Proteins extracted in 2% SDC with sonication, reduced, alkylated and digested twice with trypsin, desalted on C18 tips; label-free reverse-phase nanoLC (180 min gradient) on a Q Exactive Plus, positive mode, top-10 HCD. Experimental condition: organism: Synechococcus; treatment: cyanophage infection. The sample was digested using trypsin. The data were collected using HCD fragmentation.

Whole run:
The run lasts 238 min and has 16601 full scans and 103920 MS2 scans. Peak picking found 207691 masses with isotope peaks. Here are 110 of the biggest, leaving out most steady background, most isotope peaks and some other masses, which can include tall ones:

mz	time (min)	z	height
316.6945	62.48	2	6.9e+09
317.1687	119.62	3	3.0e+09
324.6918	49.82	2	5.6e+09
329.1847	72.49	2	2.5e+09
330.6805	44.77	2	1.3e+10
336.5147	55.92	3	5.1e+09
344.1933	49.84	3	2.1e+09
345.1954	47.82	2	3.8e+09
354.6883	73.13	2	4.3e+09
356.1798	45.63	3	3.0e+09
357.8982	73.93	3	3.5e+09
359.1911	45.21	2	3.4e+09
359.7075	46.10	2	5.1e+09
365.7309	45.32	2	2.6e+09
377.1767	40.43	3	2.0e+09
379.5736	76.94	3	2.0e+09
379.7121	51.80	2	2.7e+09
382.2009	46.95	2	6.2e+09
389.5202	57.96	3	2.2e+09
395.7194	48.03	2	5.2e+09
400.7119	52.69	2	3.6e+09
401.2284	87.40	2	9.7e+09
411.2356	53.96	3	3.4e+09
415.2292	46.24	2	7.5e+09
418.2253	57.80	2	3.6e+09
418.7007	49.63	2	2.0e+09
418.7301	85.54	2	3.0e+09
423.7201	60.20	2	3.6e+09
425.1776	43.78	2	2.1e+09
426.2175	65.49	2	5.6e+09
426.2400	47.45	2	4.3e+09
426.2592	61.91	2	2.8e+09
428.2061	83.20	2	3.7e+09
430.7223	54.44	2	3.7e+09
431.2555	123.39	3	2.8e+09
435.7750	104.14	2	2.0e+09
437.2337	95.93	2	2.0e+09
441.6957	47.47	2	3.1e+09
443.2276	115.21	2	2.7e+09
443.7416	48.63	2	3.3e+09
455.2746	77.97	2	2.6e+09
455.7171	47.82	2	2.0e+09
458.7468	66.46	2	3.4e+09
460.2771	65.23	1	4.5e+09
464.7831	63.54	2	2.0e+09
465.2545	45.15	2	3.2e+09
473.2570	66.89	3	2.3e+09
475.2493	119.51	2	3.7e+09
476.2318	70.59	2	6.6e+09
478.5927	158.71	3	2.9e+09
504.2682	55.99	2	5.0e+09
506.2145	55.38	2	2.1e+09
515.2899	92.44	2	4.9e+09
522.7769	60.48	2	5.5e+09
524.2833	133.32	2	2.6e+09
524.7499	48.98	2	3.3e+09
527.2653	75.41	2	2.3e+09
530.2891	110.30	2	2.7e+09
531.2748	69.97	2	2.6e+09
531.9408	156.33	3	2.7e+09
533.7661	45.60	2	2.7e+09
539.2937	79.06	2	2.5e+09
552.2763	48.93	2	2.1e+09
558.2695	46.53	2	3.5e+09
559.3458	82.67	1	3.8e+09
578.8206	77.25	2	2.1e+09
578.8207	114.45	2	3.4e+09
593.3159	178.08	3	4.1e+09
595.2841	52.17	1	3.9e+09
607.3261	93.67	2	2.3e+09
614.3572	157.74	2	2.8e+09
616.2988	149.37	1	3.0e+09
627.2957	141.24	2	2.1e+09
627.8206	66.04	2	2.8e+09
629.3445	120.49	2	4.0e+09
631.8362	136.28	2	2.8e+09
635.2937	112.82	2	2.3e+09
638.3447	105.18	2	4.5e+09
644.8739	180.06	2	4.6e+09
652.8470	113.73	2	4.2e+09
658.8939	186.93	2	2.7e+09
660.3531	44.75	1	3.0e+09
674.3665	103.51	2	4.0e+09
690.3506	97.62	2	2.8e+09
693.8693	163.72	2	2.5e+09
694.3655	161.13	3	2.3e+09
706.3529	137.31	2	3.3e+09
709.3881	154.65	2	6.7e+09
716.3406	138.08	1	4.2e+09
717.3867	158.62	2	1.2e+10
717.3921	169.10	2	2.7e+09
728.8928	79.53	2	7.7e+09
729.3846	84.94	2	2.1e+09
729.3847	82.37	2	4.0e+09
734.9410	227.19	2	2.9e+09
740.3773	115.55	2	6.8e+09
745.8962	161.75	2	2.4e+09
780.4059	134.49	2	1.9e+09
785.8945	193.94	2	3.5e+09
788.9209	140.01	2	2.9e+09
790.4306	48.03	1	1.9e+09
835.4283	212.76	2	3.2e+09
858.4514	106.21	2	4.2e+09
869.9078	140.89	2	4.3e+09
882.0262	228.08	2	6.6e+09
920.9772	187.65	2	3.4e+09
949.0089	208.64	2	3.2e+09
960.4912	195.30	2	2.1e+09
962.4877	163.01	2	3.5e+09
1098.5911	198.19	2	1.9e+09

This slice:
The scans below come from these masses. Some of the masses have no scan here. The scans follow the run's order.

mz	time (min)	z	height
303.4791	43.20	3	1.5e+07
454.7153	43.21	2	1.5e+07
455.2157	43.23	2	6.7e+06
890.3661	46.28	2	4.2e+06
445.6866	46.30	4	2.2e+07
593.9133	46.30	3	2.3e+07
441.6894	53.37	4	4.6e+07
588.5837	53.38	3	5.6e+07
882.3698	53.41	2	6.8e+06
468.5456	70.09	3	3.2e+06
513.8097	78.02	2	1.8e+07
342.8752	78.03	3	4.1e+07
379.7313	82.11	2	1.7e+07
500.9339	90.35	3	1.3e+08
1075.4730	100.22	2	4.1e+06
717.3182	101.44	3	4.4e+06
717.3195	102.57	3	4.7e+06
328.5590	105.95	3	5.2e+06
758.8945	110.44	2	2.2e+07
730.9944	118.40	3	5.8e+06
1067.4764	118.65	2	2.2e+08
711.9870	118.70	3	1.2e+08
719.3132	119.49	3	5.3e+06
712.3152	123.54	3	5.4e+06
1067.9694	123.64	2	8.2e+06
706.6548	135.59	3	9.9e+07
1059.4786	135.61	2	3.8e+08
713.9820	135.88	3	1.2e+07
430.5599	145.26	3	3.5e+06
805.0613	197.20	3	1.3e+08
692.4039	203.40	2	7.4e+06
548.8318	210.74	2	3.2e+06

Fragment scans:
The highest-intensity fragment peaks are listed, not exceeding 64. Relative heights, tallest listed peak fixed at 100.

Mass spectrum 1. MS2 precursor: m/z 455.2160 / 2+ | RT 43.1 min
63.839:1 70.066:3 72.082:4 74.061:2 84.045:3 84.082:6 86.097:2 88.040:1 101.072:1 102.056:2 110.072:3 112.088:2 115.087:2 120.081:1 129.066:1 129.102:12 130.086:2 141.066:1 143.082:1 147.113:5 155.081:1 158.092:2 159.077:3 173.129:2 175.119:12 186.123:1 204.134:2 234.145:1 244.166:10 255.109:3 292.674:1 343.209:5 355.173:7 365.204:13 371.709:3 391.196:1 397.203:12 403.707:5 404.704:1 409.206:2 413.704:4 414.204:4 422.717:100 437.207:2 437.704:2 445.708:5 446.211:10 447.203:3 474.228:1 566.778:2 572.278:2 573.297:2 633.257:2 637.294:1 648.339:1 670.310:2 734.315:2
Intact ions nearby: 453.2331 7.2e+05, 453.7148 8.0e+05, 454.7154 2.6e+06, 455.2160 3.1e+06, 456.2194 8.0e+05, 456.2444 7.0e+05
Top candidate: DRVM[Oxidation]SER as its M+1 isotope 60%
Peak identities:
| m/z | ion |
|---|---|
| 422.72 | precursor-CH4SO++ |
| 365.20 | y6-CH4SO++ |
| 175.12 | y1 |
| 397.20 | y6++ |
| 446.21 | precursor-H2O++ iso1 |
| 343.21 | a3 |
| 445.71 | precursor-H2O++ |
| 72.08 | immonium V |
| 255.11 | b2-NH3 |
| 84.05 | immonium E-H2O |
| 158.09 | y1-NH3 |
| 102.06 | immonium E |
| 573.30 | y5-CH4SO |
| 112.09 | immonium R-NH3 |
| 734.32 | b6 |
| 88.04 | a1 |
| 637.29 | y5 |
| 391.20 | y3 |
| 474.23 | y4-CH4SO |

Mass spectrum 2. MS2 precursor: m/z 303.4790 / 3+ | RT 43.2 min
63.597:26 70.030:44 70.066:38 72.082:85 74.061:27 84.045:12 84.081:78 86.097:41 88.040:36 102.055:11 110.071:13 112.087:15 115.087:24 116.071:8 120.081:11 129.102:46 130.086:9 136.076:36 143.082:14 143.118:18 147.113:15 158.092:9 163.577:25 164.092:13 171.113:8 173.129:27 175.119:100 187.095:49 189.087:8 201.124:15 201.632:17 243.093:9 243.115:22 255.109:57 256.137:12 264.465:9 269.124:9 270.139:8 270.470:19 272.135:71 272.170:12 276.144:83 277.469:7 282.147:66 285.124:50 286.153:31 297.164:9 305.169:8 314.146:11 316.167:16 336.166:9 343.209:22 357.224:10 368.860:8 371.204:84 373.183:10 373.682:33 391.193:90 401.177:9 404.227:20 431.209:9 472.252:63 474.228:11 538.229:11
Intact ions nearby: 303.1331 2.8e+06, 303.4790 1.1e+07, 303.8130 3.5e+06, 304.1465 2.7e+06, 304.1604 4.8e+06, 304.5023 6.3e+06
Top candidate: DRVM[Oxidation]SER 90%
Peak identities:
| m/z | ion |
|---|---|
| 175.12 | y1 |
| 391.19 | y3 |
| 72.08 | immonium V |
| 371.20 | b3 |
| 272.14 | b2 |
| 282.15 | precursor-CH4SO+++ |
| 255.11 | b2-NH3 |
| 187.10 | y3-H2O++ |
| 88.04 | a1 |
| 286.15 | y2-H2O |
| 343.21 | a3 |
| 112.09 | immonium R-NH3 |
| 84.05 | immonium E-H2O |
| 102.06 | immonium E |
| 474.23 | y4-CH4SO |
| 538.23 | y4 |
| 373.18 | y3-H2O |
| 158.09 | y1-NH3 |

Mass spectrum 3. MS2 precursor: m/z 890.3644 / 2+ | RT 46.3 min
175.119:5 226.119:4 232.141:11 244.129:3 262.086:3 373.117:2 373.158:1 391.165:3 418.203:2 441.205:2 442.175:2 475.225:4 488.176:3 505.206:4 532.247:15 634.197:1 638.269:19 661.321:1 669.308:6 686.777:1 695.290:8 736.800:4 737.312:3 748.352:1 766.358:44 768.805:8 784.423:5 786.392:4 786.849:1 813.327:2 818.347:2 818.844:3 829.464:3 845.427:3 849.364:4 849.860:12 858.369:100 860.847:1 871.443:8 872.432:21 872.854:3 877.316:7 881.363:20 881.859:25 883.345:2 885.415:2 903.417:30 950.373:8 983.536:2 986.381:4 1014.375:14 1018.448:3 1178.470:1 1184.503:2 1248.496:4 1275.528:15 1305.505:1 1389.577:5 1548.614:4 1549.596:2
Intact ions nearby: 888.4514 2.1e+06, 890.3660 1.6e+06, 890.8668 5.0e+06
Top candidate: GSVM[Oxidation]NPC[Carbamidomethyl]DHPHGGGEGR 90%
Peak identities:
| m/z | ion |
|---|---|
| 858.37 | precursor-CH4SO++ |
| 766.36 | y8 |
| 903.42 | y9 |
| 881.86 | precursor-NH3++ |
| 881.36 | precursor-H2O++ |
| 638.27 | y12++ |
| 532.25 | y6 |
| 1275.53 | y12 |
| 1014.38 | b9 |
| 232.14 | y2 |
| 768.81 | y14++ |
| 950.37 | b9-CH4SO |
| 695.29 | y13++ |
| 877.32 | b8 |
| 669.31 | y7 |
| 1389.58 | y13 |
| 175.12 | y1 |
| 505.21 | b5 |
| 475.23 | y5 |
| 1248.50 | b11 |
| 986.38 | a9 |
| 226.12 | b3-H2O |
| 488.18 | b5-NH3 |
| 244.13 | b3 |
| 262.09 | internal M[Oxidation]N |
| 1018.45 | y10 |
| 818.84 | y15++ iso1 |
| 391.17 | b4 |
| 818.35 | y15++ |
| 885.42 | y9-H2O |
| 373.12 | internal PC[Carbamidomethyl]D |
| 418.20 | y4 |
| 686.78 | y13-NH3++ |
| 373.16 | b4-H2O |
| 748.35 | y8-H2O |
| 1305.51 | b12 |
| 1178.47 | y11 |

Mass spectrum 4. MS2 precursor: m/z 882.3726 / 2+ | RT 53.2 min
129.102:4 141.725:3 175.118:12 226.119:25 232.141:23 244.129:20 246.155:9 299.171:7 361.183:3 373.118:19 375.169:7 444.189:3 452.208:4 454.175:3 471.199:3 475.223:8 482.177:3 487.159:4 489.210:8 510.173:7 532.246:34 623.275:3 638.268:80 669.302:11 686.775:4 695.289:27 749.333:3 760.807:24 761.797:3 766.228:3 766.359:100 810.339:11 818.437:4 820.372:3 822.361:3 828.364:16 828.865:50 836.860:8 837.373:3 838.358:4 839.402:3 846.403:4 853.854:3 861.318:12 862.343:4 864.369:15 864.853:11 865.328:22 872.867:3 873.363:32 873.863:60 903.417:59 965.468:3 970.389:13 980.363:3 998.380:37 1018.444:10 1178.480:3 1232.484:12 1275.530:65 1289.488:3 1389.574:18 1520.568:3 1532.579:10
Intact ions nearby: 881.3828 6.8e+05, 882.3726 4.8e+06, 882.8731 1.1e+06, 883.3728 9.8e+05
Against scan 3, the neutral mass is about 15.98 Da lighter. Shared peaks include scan 3's y8, y9, y10, y11, y12, y12++, y13 and y13++. Moved by the same mass, divided by the ion's charge: scan 3's b5 to 489.21, b8 to 861.32, b9 to 998.38, b11 to 1232.48, y14++ to 760.81.
Top candidate: GSVMNPC[Carbamidomethyl]DHPHGGGEGR 99%
Peak identities:
| m/z | ion |
|---|---|
| 766.36 | y8 |
| 638.27 | y12++ |
| 1275.53 | y12 |
| 873.86 | precursor-NH3++ |
| 903.42 | y9 |
| 998.38 | b9 |
| 532.25 | y6 |
| 873.36 | precursor-H2O++ |
| 695.29 | y13++ |
| 226.12 | b3-H2O |
| 760.81 | y14++ |
| 232.14 | y2 |
| 244.13 | b3 |
| 373.12 | internal PC[Carbamidomethyl]D |
| 1389.57 | y13 |
| 970.39 | a9 |
| 1232.48 | b11 |
| 861.32 | b8 |
| 175.12 | y1 |
| 669.30 | y7 |
| 810.34 | y15++ |
| 1018.44 | y10 |
| 1532.58 | b15 |
| 475.22 | y5 |
| 489.21 | b5 |
| 375.17 | b4 |
| 510.17 | internal PC[Carbamidomethyl]DH |
| 452.21 | y9++ |
| 686.78 | y13-NH3++ |
| 487.16 | internal NPC[Carbamidomethyl]D |
| 471.20 | b5-H2O |
| 1178.48 | y11 |
| 361.18 | y3 |
| 749.33 | y8-NH3 |
| 980.36 | b9-H2O |
| 853.85 | y16++ |

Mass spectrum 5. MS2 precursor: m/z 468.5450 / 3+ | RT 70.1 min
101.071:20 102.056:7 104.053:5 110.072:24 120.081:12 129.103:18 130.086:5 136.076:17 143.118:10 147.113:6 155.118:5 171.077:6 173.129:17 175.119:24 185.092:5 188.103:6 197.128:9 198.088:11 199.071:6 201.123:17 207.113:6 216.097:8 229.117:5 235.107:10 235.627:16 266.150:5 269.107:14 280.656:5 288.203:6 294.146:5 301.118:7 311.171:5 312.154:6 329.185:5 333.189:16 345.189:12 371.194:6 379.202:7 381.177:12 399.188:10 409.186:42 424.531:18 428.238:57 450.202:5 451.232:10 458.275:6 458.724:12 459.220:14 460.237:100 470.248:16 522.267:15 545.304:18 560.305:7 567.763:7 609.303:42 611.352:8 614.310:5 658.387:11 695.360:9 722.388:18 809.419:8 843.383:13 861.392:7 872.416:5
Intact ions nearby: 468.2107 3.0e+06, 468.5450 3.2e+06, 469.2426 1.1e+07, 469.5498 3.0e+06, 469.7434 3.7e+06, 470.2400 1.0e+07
Top candidate: MHDFDSSIHASR as its M+1 isotope 99%
Peak identities:
| m/z | ion |
|---|---|
| 110.07 | immonium H |
| 175.12 | y1 |
| 424.53 | y11+++ |
| 235.63 | y4++ |
| 470.25 | y4 |
| 333.19 | y3 |
| 269.11 | b2 |
| 120.08 | immonium F |
| 567.76 | y10++ |
| 379.20 | y7++ |
| 104.05 | immonium M |
| 872.42 | y8 |

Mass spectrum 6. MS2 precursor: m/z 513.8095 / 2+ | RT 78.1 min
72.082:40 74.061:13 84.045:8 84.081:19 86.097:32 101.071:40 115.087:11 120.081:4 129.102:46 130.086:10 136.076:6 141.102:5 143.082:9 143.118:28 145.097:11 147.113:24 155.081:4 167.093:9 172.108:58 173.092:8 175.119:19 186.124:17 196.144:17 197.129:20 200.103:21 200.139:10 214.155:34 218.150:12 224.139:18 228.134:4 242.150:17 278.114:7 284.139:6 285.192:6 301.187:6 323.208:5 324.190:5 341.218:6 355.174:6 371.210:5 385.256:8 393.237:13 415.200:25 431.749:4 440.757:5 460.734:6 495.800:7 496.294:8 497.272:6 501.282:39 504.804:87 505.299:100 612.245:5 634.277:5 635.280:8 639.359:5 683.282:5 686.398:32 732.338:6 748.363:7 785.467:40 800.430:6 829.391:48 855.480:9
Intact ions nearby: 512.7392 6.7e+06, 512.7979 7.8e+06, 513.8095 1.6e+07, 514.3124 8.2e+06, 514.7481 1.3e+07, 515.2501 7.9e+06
Top candidate: QLVGKPWAK 99%
Peak identities:
| m/z | ion |
|---|---|
| 505.30 | precursor-NH3++ |
| 504.80 | precursor-H2O++ |
| 129.10 | y1-H2O |
| 101.07 | a1 |
| 785.47 | y7 |
| 72.08 | immonium V |
| 501.28 | y4 |
| 214.16 | a2 |
| 86.10 | immonium L/I |
| 686.40 | y6 |
| 147.11 | y1 |
| 84.08 | immonium K-NH3 |
| 224.14 | b2-H2O |
| 186.12 | internal GK |
| 242.15 | b2 |
| 393.24 | y7++ |
| 218.15 | y2 |
| 200.14 | y2-H2O |
| 130.09 | y1-NH3 |
| 84.05 | immonium Q-NH3 |
| 284.14 | internal PW |
| 341.22 | b3 |
| 285.19 | internal VGK |
| 355.17 | internal PWA |
| 323.21 | b3-H2O |
| 440.76 | b8++ |
| 324.19 | b3-NH3 |
| 431.75 | b8-H2O++ |

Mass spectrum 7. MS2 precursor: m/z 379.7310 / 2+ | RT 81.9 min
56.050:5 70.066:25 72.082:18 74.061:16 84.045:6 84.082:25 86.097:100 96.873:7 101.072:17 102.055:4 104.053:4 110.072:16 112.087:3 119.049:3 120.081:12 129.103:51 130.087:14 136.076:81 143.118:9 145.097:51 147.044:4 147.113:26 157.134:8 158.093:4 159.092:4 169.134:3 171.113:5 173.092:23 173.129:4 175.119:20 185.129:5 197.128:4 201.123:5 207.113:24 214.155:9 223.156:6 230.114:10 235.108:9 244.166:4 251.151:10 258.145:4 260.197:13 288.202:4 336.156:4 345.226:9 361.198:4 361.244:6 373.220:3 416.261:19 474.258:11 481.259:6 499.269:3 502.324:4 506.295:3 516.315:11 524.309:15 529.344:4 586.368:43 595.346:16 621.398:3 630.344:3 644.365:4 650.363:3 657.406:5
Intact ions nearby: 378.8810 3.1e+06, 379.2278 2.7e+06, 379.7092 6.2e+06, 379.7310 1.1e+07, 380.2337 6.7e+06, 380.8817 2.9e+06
Top candidate: TAGLAGLR 99%
Peak identities:
| m/z | ion |
|---|---|
| 86.10 | immonium L/I |
| 145.10 | a2 |
| 586.37 | y6 |
| 173.09 | b2 |
| 175.12 | y1 |
| 416.26 | y4 |
| 74.06 | a1 |
| 230.11 | b3 |
| 345.23 | y3 |
| 657.41 | y7 |
| 288.20 | y2 |
| 529.34 | y5 |
| 158.09 | y1-NH3 |
| 112.09 | immonium R-NH3 |

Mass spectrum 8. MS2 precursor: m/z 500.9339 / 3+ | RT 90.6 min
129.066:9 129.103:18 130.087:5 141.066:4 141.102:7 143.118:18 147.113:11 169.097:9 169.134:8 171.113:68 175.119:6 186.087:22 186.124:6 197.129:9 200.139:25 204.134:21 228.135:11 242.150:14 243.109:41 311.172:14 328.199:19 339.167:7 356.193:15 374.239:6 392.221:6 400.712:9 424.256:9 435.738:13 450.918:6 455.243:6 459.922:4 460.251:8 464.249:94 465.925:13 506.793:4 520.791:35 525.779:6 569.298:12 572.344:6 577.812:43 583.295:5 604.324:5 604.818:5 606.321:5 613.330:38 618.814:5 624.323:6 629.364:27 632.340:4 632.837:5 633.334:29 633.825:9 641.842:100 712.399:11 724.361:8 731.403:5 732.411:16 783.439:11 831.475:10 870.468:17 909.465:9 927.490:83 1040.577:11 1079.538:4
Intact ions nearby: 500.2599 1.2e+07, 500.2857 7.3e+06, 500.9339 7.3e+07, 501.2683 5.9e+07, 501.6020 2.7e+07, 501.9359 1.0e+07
Top candidate: no confident match

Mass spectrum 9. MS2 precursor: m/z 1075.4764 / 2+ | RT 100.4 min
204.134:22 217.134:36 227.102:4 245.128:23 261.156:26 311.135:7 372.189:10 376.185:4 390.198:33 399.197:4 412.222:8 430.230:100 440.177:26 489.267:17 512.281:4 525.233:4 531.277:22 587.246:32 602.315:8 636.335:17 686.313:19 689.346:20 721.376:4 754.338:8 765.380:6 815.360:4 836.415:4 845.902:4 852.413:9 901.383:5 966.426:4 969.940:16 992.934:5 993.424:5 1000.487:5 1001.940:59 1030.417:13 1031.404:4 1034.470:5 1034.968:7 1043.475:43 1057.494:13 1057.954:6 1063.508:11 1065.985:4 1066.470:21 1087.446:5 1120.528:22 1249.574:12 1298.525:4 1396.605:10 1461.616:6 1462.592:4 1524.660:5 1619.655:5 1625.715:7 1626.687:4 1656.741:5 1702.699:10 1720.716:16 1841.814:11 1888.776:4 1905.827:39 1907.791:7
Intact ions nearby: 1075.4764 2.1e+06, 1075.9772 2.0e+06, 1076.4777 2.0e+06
Top candidate: unidentified

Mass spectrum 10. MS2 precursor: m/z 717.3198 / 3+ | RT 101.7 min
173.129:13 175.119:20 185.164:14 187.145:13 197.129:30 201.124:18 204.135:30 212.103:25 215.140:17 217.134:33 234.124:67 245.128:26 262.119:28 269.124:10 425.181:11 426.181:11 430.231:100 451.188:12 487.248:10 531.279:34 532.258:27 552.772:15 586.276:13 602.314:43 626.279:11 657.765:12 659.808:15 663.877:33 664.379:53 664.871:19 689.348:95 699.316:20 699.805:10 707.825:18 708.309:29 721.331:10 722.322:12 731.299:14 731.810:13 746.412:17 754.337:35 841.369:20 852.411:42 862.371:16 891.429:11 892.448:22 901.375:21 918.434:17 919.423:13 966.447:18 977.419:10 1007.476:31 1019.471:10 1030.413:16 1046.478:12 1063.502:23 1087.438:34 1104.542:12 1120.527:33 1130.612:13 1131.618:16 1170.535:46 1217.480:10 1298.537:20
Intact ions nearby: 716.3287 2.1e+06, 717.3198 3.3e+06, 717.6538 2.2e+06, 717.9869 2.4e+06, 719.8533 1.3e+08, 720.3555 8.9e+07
Top candidate: FP[Oxidation]YTTQM[Oxidation]EGPNYSATPEGK 25%
Peak identities:
| m/z | ion |
|---|---|
| 430.23 | y4 |
| 689.35 | y7 |
| 602.31 | y6 |
| 852.41 | y8 |
| 754.34 | b6 |
| 1087.44 | b9 |
| 531.28 | y5 |
| 1120.53 | y11 |
| 204.14 | y2 |
| 532.26 | y10++ |
| 1063.50 | y10 |
| 901.38 | b7 |
| 1298.54 | b11 |
| 966.45 | y9 |
| 1030.41 | b8 |
| 1046.48 | y10-NH3 |
| 626.28 | b5 |
| 269.12 | internal GPN |

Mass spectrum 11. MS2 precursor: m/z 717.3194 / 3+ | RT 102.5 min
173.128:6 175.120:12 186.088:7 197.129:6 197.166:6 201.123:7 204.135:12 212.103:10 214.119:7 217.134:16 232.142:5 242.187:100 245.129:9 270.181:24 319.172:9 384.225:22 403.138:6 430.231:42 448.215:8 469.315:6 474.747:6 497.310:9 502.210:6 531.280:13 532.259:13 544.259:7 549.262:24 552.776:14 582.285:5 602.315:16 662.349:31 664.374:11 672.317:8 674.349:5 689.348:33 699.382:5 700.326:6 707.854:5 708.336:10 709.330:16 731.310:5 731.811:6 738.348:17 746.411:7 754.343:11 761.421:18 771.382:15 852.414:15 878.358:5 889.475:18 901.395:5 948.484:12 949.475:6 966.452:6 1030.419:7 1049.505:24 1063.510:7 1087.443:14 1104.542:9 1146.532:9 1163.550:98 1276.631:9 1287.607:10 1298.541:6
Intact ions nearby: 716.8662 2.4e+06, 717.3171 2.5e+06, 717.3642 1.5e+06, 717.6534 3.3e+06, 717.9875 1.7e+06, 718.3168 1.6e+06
Top candidate: FPYTTQM[Dioxidation]EGPNYSATPEGK 85%
Peak identities:
| m/z | ion |
|---|---|
| 430.23 | y4 |
| 689.35 | y7 |
| 738.35 | b6 |
| 602.32 | y6 |
| 217.13 | a2 |
| 852.41 | y8 |
| 1087.44 | b9 |
| 531.28 | y5 |
| 532.26 | y10++ |
| 204.14 | y2 |
| 245.13 | b2 |
| 672.32 | y7-NH3 |
| 1063.51 | y10 |
| 1030.42 | b8 |
| 966.45 | y9 |
| 1298.54 | b11 |

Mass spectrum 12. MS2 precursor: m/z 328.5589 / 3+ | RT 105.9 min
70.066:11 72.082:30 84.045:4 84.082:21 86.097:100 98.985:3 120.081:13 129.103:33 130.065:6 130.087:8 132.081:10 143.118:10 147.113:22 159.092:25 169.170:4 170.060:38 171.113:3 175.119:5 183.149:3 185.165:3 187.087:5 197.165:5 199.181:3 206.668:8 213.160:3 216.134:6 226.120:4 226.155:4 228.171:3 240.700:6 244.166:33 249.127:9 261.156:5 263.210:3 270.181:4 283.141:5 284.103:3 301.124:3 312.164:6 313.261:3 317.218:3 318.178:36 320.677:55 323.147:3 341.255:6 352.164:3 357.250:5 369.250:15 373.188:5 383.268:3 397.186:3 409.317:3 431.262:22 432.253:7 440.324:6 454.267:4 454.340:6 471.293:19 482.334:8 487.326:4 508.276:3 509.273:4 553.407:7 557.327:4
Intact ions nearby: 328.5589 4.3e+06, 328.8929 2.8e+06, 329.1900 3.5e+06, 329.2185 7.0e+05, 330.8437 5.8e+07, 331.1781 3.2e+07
Top candidate: VKLVLIGNK 99%
Peak identities:
| m/z | ion |
|---|---|
| 86.10 | immonium L/I |
| 318.18 | y3 |
| 129.10 | y1-H2O |
| 72.08 | immonium V |
| 147.11 | y1 |
| 431.26 | y4 |
| 84.08 | immonium K-NH3 |
| 130.09 | y1-NH3 |
| 553.41 | b5 |
| 440.32 | b4 |
| 341.26 | b3 |
| 454.34 | internal KLVL |
| 216.13 | y4++ |
| 261.16 | y2 |
| 383.27 | internal VLIG |
| 228.17 | b2 |
| 313.26 | a3 |

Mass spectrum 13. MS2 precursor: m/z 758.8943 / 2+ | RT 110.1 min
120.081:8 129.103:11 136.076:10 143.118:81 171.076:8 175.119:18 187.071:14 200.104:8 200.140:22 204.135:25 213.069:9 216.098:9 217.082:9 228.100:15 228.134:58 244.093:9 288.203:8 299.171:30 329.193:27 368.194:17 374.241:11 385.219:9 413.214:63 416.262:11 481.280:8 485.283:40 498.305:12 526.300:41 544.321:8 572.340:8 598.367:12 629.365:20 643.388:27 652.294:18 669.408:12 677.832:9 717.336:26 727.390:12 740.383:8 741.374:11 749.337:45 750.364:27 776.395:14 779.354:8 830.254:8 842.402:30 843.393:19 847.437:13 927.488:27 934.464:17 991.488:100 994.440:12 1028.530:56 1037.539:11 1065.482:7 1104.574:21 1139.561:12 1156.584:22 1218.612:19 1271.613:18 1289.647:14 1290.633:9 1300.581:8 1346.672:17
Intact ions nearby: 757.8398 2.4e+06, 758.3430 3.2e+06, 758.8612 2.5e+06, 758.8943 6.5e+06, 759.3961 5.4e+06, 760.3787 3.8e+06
Top candidate: [Carbamidomethyl]-LGANIGSAM[Oxidation]GPTGLGK 90%
Peak identities:
| m/z | ion |
|---|---|
| 991.49 | y11 |
| 143.12 | a1 |
| 413.21 | b4 |
| 228.13 | b2 |
| 526.30 | b5 |
| 299.17 | b3 |
| 927.49 | y11-CH4SO |
| 204.14 | y2 |
| 200.14 | a2 |
| 1104.57 | y12 |
| 629.37 | y7 |
| 1218.61 | y13 |
| 934.46 | y10 |
| 1346.67 | y15 |
| 776.40 | y8 |
| 1289.65 | y14 |
| 847.44 | y9 |
| 498.31 | a5 |
| 129.10 | y1-H2O |
| 374.24 | y4 |
| 385.22 | a4 |
| 216.10 | internal GSA |
| 572.34 | y6 |

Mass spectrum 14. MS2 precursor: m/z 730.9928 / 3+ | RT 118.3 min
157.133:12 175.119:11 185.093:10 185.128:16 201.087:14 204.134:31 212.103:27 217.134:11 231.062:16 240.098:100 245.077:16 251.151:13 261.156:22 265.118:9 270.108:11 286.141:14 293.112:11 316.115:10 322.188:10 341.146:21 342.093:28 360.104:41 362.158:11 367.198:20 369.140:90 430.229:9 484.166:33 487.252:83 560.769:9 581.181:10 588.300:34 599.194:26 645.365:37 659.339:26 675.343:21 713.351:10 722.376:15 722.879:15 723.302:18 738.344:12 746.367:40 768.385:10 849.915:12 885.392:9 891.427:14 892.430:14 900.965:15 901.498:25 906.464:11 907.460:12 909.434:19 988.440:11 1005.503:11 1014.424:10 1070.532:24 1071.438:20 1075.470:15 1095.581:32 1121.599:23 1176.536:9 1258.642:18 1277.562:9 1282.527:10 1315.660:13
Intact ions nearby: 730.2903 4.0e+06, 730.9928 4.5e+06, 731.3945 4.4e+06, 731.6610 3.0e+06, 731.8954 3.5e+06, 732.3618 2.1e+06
Top candidate: FPYTTQM[Oxidation]EGPNYSATPEGK[Carbamidomethyl] 70%; else FPYTTQM[Oxidation]EGPNYSATPE[Carbamidomethyl]GK 5%
Peak identities, taking the likeliest candidate:
| m/z | ion |
|---|---|
| 487.25 | y4 |
| 746.37 | y7 |
| 588.30 | y5 |
| 204.13 | y1 |
| 659.34 | y6 |
| 261.16 | y2 |
| 1071.44 | b9 |
| 909.43 | y8 |
| 892.43 | y8-H2O iso1 |
| 891.43 | y8-H2O |
| 286.14 | y5-NH3++ |
| 738.34 | b6 |
| 217.13 | a2 |
| 1282.53 | b11 |
| 1014.42 | b8 |
| 560.77 | y10++ |
| 885.39 | b7 |

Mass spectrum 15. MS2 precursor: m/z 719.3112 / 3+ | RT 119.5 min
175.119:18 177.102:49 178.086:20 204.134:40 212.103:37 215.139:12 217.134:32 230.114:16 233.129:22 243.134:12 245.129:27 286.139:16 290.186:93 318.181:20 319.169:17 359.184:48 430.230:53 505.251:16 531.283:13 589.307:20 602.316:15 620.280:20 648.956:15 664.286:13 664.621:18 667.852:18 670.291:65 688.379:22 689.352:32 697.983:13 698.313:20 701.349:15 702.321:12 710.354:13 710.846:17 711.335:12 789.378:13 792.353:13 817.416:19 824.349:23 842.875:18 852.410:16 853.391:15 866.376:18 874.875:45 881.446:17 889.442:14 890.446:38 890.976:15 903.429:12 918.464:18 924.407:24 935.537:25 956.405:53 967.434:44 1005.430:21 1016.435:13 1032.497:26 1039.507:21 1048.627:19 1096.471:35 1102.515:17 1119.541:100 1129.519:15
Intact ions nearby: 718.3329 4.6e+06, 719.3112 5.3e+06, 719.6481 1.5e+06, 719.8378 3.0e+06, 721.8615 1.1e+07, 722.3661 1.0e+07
Relative to scan 11, this peptide measures about 5.98 Da heavier. Shared peaks include that scan's b2, y2, y4, y5, y6, y7 and y8.
Top candidate: FPYTTQM[Oxidation]EGPNYSATPEGK with a sodium ion in place of a proton (+21.982 Da); the site is not settled 90%
Peak identities:
| m/z | ion |
|---|---|
| 670.29 | y18+++ |
| 956.41 | y17++ |
| 430.23 | y4 |
| 874.88 | y16++ |
| 204.13 | y2 |
| 217.13 | a2 |
| 689.35 | y7 |
| 245.13 | b2 |
| 924.41 | y17-CH4SO++ |
| 824.35 | y15++ |
| 698.31 | precursor-CH4SO+++ iso1 |
| 842.88 | y16-CH4SO++ |
| 1102.52 | y11-H2O |
| 852.41 | y8 |
| 602.32 | y6 |
| 531.28 | y5 |
| 697.98 | precursor-CH4SO+++ |
| 792.35 | y15-CH4SO++ |

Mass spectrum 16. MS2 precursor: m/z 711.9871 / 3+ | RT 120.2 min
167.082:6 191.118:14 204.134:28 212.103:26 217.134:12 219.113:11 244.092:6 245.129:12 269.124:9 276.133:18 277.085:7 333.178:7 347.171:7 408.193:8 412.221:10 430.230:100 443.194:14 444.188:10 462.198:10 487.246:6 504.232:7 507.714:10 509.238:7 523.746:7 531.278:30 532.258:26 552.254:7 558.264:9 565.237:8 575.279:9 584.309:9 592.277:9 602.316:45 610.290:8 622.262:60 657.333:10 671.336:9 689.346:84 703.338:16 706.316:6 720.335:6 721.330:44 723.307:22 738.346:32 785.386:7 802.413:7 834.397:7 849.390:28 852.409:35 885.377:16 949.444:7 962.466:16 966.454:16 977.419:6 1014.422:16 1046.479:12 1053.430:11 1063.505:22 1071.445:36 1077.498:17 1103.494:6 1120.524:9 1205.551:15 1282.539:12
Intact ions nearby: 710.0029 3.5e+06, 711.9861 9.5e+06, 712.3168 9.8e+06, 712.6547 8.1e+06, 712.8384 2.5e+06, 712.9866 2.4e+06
Relative to scan 15, this peptide measures about 21.97 Da lighter. Shared peaks include that scan's b2, y2, y4, y5, y6, y7 and y8.
Top candidate: FPYTTQM[Oxidation]EGPNYSATPEGK 95%; else PFYTTQM[Oxidation]EGPNYSATPEGK 5%
Peak identities, taking the likeliest candidate:
| m/z | ion |
|---|---|
| 430.23 | y4 |
| 689.35 | y7 |
| 602.32 | y6 |
| 1071.45 | b9 |
| 852.41 | y8 |
| 738.35 | b6 |
| 531.28 | y5 |
| 204.13 | y2 |
| 212.10 | internal PN |
| 532.26 | y10++ |
| 1063.51 | y10 |
| 885.38 | b7 |
| 966.45 | y9 |
| 1014.42 | b8 |
| 1046.48 | y10-NH3 |
| 217.13 | a2 |
| 245.13 | b2 |
| 1282.54 | b11 |
| 1053.43 | b9-H2O |
| 462.20 | internal PNYS |
| 412.22 | y4-H2O |
| 584.31 | y6-H2O |
| 269.12 | internal GPN |
| 671.34 | y7-H2O |
| 1120.52 | y11 |
| 592.28 | b5-H2O |
| 408.19 | b3 |
| 610.29 | b5 |
| 509.24 | b4 |
| 523.75 | y10-NH3++ |
| 552.25 | y11-NH3++ |
| 333.18 | y3 |
| 277.09 | internal M[Oxidation]E |
| 834.40 | y8-H2O |
| 720.34 | b6-H2O |
| 706.32 | precursor-NH3+++ |
| 1103.49 | y11-NH3 |

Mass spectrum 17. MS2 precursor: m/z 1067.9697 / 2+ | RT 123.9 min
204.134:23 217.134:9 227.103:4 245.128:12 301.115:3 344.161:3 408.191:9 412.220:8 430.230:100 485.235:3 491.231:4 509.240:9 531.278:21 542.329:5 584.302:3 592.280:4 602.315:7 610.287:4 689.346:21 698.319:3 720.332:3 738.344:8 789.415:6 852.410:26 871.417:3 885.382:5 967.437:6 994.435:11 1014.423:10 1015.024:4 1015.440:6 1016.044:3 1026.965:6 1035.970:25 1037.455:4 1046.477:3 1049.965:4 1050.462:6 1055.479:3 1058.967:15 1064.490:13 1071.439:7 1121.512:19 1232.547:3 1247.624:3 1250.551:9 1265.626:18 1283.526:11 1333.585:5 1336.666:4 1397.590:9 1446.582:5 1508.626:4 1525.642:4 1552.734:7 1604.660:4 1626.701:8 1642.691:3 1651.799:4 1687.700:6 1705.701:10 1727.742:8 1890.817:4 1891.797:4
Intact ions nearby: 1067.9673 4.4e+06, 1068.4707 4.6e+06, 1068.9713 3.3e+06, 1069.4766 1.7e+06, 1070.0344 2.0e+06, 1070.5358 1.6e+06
Relative to scan 16, this peptide measures about 0.99 Da heavier. Recurring here: scan 16's b8, b9, y2, y4, y5, y6, y7 and y8. Shifted by that mass: that scan's b11 to 1283.53, y9 to 967.44, y10 to 1064.49, y11 to 1121.51.
Top candidate: FPYTTQM[Oxidation]EGPN[Deamidated]YSATPEGK 99%
Peak identities:
| m/z | ion |
|---|---|
| 430.23 | y4 |
| 852.41 | y8 |
| 1035.97 | precursor-CH4SO++ |
| 204.13 | y2 |
| 689.35 | y7 |
| 531.28 | y5 |
| 1121.51 | y11 |
| 1058.97 | precursor-H2O++ |
| 1064.49 | y10 |
| 245.13 | b2 |
| 1283.53 | b11 |
| 994.44 | y18++ |
| 1705.70 | b15 |
| 1014.42 | b8 |
| 509.24 | b4 |
| 408.19 | b3 |
| 217.13 | a2 |
| 1397.59 | y13 |
| 1250.55 | y12 |
| 738.34 | b6 |
| 1626.70 | y15 |
| 412.22 | y4-H2O |
| 1727.74 | y16 |
| 602.32 | y6 |
| 1071.44 | b9 |
| 967.44 | y9 |
| 1687.70 | b15-H2O |
| 885.38 | b7 |
| 1446.58 | b12 |
| 1333.59 | y13-CH4SO |
| 1890.82 | y17 |
| 610.29 | b5 |
| 592.28 | b5-H2O |
| 1508.63 | y14-NH3 |
| 1525.64 | y14 |
| 1604.66 | b14 |
| 491.23 | b4-H2O |
| 227.10 | internal PE |
| 584.30 | y6-H2O |
| 720.33 | b6-H2O |
| 1232.55 | y12-H2O |
| 1046.48 | y10-H2O |

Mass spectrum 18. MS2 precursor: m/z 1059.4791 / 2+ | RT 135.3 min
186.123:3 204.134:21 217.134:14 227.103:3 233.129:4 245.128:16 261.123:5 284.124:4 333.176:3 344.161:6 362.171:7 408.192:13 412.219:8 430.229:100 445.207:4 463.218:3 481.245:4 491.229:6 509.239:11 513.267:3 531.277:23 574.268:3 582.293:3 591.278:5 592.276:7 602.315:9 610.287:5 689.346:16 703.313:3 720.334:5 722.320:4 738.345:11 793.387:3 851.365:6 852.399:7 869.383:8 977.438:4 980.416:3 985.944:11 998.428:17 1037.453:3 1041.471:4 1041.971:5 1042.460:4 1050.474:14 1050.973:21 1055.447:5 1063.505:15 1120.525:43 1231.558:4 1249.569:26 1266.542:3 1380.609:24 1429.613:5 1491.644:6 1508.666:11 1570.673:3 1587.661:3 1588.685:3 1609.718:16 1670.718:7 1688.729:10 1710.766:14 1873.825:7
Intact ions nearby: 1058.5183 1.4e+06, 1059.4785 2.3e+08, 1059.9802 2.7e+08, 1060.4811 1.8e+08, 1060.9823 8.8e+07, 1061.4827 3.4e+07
Against scan 16, the neutral mass is about 16.00 Da lighter. Shared peaks include scan 16's y2, y3, y4, y5, y6, y7, y10 and y11. Shifted by that mass: that scan's b7 to 869.38, b8 to 998.43, b9 to 1055.45, b11 to 1266.54.
Top candidate: FPYTTQMEGPNYSATPEGK 99%
Peak identities:
| m/z | ion |
|---|---|
| 430.23 | y4 |
| 1120.53 | y11 |
| 1249.57 | y12 |
| 1380.61 | y13 |
| 531.28 | y5 |
| 1050.97 | precursor-NH3++ |
| 204.13 | y2 |
| 998.43 | b8 |
| 245.13 | b2 |
| 1609.72 | y15 |
| 689.35 | y7 |
| 1063.51 | y10 |
| 1710.77 | y16 |
| 217.13 | a2 |
| 1050.47 | precursor-H2O++ |
| 408.19 | b3 |
| 509.24 | b4 |
| 738.35 | b6 |
| 985.94 | y18++ |
| 1508.67 | y14 |
| 1688.73 | b15 |
| 602.32 | y6 |
| 869.38 | b7 |
| 412.22 | y4-H2O |
| 592.28 | b5-H2O |
| 1873.83 | y17 |
| 362.17 | internal PYT |
| 1670.72 | b15-H2O |
| 344.16 | internal PYT-H2O |
| 1491.64 | y14-NH3 |
| 491.23 | b4-H2O |
| 591.28 | internal PYTTQ |
| 1055.45 | b9 |
| 720.33 | b6-H2O |
| 1429.61 | b12 |
| 610.29 | b5 |
| 261.12 | internal PY |
| 1231.56 | y12-H2O |
| 722.32 | internal PYTTQM |
| 977.44 | y18-NH3++ |
| 233.13 | internal PY-CO |
| 481.25 | a4 |
| 284.12 | internal EGP |
| 227.10 | internal PE |
| 1266.54 | b11 |
| 513.27 | y5-H2O |
| 980.42 | b8-H2O |
| 582.29 | a5 |
| 333.18 | y3 |
| 186.12 | y2-H2O |
| 463.22 | internal PYTT |

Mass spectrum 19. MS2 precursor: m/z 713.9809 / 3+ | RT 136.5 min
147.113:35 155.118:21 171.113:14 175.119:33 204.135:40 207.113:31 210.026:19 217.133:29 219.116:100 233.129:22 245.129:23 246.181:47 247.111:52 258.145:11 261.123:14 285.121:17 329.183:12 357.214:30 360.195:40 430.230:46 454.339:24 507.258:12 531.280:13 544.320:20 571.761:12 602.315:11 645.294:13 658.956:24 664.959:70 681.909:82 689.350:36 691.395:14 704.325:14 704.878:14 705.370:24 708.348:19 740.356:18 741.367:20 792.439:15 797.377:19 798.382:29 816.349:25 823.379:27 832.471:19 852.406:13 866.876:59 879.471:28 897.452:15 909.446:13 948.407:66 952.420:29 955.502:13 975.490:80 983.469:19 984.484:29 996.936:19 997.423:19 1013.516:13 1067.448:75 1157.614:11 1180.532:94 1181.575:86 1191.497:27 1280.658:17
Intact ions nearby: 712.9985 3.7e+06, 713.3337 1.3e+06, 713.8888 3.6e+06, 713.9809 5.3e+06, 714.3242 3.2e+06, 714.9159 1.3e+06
Relative to scan 15, the neutral mass is about 15.99 Da lighter. Recurring here: that scan's b2, y2, y4, y5, y6, y7 and y8. Moved by the same mass, divided by the ion's charge: scan 15's y15++ to 816.35, y16++ to 866.88, y17++ to 948.41, y18+++ to 664.96.
Top candidate: FPYTTQMEGPNYSATPEGK plus a sodium ion in place of a proton (+21.982 Da), site not determined 90%
Peak identities:
| m/z | ion |
|---|---|
| 664.96 | y18+++ |
| 948.41 | y17++ |
| 866.88 | y16++ |
| 430.23 | y4 |
| 204.14 | y2 |
| 689.35 | y7 |
| 147.11 | y1 |
| 217.13 | a2 |
| 816.35 | y15++ |
| 245.13 | b2 |
| 996.94 | y18++ |
| 531.28 | y5 |
| 852.41 | y8 |
| 602.32 | y6 |

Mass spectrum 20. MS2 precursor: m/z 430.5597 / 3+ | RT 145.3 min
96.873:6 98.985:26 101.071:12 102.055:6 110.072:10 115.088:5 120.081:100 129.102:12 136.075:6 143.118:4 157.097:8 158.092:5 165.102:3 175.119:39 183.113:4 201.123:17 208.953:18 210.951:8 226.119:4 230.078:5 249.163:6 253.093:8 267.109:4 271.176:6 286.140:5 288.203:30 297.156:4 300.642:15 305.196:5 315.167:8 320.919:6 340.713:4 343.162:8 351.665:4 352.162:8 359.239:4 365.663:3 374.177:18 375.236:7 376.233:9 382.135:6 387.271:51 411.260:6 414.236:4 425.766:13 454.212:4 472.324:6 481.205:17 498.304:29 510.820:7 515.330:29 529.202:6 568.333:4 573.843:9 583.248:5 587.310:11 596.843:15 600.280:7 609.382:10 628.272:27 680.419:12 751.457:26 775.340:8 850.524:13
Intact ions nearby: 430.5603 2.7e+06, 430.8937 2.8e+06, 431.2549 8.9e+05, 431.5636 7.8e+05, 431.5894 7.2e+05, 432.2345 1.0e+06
Top candidate: VDHEFFQVLR 99%
Peak identities:
| m/z | ion |
|---|---|
| 120.08 | immonium F |
| 387.27 | y3 |
| 175.12 | y1 |
| 288.20 | y2 |
| 498.30 | y4-NH3 |
| 515.33 | y4 |
| 628.27 | b5 |
| 481.21 | b4 |
| 101.07 | immonium Q |
| 110.07 | immonium H |
| 775.34 | b6 |
| 253.09 | internal DH |
| 352.16 | b3 |
| 600.28 | a5 |
| 382.14 | internal DHE |
| 271.18 | y2-NH3 |
| 529.20 | internal DHEF |
| 102.06 | immonium E |
| 158.09 | y1-NH3 |
| 267.11 | internal HE |

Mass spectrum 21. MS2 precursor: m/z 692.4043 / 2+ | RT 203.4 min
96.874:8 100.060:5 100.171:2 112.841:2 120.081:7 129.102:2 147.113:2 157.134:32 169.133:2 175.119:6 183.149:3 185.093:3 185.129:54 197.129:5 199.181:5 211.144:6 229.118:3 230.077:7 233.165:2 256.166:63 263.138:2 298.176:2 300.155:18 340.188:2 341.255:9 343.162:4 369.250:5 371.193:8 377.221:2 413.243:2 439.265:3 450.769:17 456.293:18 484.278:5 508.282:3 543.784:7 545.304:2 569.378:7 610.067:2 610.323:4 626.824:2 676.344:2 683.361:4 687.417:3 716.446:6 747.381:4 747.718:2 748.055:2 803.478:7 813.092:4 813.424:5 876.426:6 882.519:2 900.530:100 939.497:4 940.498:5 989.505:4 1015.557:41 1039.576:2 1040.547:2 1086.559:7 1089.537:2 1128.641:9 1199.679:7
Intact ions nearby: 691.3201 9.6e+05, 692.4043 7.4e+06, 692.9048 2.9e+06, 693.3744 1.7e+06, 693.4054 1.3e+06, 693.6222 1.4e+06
Top candidate: ALAIDPSFLPALR 99%
Peak identities:
| m/z | ion |
|---|---|
| 900.53 | y8 |
| 256.17 | b3 |
| 185.13 | b2 |
| 1015.56 | y9 |
| 157.13 | a2 |
| 300.16 | internal AID |
| 456.29 | y4 |
| 450.77 | y8++ |
| 341.26 | a4 |
| 1128.64 | y10 |
| 569.38 | y5 |
| 120.08 | immonium F |
| 1199.68 | y11 |
| 803.48 | y7 |
| 175.12 | y1 |
| 211.14 | internal LP |
| 716.45 | y6 |
| 369.25 | b4 |
| 484.28 | b5 |
| 185.09 | internal PS |
| 508.28 | y9++ |
| 229.12 | internal ID |
| 183.15 | internal LP-CO |
| 439.27 | y4-NH3 |
| 413.24 | internal LAID |
| 882.52 | y8-H2O |

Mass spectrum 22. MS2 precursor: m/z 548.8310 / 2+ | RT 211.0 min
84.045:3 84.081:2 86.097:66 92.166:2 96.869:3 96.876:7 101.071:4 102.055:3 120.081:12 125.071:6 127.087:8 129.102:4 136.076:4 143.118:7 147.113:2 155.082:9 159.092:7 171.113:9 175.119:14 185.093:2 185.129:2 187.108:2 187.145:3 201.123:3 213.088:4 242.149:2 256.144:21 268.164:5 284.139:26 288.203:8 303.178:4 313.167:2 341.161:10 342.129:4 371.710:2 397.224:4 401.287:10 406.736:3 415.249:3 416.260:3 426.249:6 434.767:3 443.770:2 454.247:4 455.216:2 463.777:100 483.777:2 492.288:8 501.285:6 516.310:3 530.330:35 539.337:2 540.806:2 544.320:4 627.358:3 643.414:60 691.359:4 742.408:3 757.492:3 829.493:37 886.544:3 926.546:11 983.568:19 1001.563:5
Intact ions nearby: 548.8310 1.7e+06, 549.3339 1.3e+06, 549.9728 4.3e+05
Top candidate: LGPWLELLR 99%
Peak identities:
| m/z | ion |
|---|---|
| 463.78 | y7++ |
| 86.10 | immonium L/I |
| 643.41 | y5 |
| 829.49 | y6 |
| 530.33 | y4 |
| 284.14 | internal PW |
| 256.14 | internal PW-CO |
| 983.57 | y8 |
| 175.12 | y1 |
| 926.55 | y7 |
| 401.29 | y3 |
| 341.16 | internal GPW |
| 171.11 | b2 |
| 155.08 | internal GP |
| 492.29 | y8++ |
| 127.09 | internal GP-CO |
| 288.20 | y2 |
| 159.09 | immonium W |
| 143.12 | a2 |
| 426.25 | a4 |
| 268.16 | b3 |
| 454.25 | b4 |
| 397.22 | internal PWL |
| 102.06 | immonium E |
| 415.25 | y6++ |
| 84.05 | immonium E-H2O |
| 406.74 | y6-NH3++ |
| 483.78 | y8-NH3++ |

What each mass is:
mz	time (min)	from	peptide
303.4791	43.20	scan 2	DRVM[Oxidation]SER
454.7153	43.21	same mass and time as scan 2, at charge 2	DRVM[Oxidation]SER
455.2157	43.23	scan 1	DRVM[Oxidation]SER as its M+1 isotope (uncertain)
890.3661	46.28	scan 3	GSVM[Oxidation]NPC[Carbamidomethyl]DHPHGGGEGR
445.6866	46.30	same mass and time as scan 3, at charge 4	GSVM[Oxidation]NPC[Carbamidomethyl]DHPHGGGEGR
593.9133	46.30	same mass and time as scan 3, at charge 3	GSVM[Oxidation]NPC[Carbamidomethyl]DHPHGGGEGR
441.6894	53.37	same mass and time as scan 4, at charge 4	GSVMNPC[Carbamidomethyl]DHPHGGGEGR
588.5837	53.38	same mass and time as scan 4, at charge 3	GSVMNPC[Carbamidomethyl]DHPHGGGEGR
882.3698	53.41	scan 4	GSVMNPC[Carbamidomethyl]DHPHGGGEGR
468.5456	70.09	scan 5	MHDFDSSIHASR as its M+1 isotope
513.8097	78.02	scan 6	QLVGKPWAK
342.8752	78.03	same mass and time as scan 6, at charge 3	QLVGKPWAK
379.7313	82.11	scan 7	TAGLAGLR
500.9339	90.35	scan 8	unlabelled
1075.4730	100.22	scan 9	unlabelled
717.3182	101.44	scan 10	FP[Oxidation]YTTQM[Oxidation]EGPNYSATPEGK (only a guess)
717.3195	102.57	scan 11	FPYTTQM[Dioxidation]EGPNYSATPEGK
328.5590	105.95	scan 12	VKLVLIGNK
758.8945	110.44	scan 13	[Carbamidomethyl]-LGANIGSAM[Oxidation]GPTGLGK
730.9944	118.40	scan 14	FPYTTQM[Oxidation]EGPNYSATPEGK[Carbamidomethyl] (uncertain)
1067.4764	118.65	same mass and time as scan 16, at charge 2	FPYTTQM[Oxidation]EGPNYSATPEGK
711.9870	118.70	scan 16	FPYTTQM[Oxidation]EGPNYSATPEGK
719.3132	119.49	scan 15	FPYTTQM[Oxidation]EGPNYSATPEGK with a sodium ion in place of a proton (+21.982 Da); the site is not settled
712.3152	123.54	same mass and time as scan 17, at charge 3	FPYTTQM[Oxidation]EGPN[Deamidated]YSATPEGK
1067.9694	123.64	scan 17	FPYTTQM[Oxidation]EGPN[Deamidated]YSATPEGK
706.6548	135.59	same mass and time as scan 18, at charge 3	FPYTTQMEGPNYSATPEGK
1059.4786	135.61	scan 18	FPYTTQMEGPNYSATPEGK
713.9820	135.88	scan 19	FPYTTQMEGPNYSATPEGK + a sodium ion in place of a proton (+21.982 Da) (site open)
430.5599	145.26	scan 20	VDHEFFQVLR
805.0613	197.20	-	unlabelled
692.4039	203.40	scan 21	ALAIDPSFLPALR
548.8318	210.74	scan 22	LGPWLELLR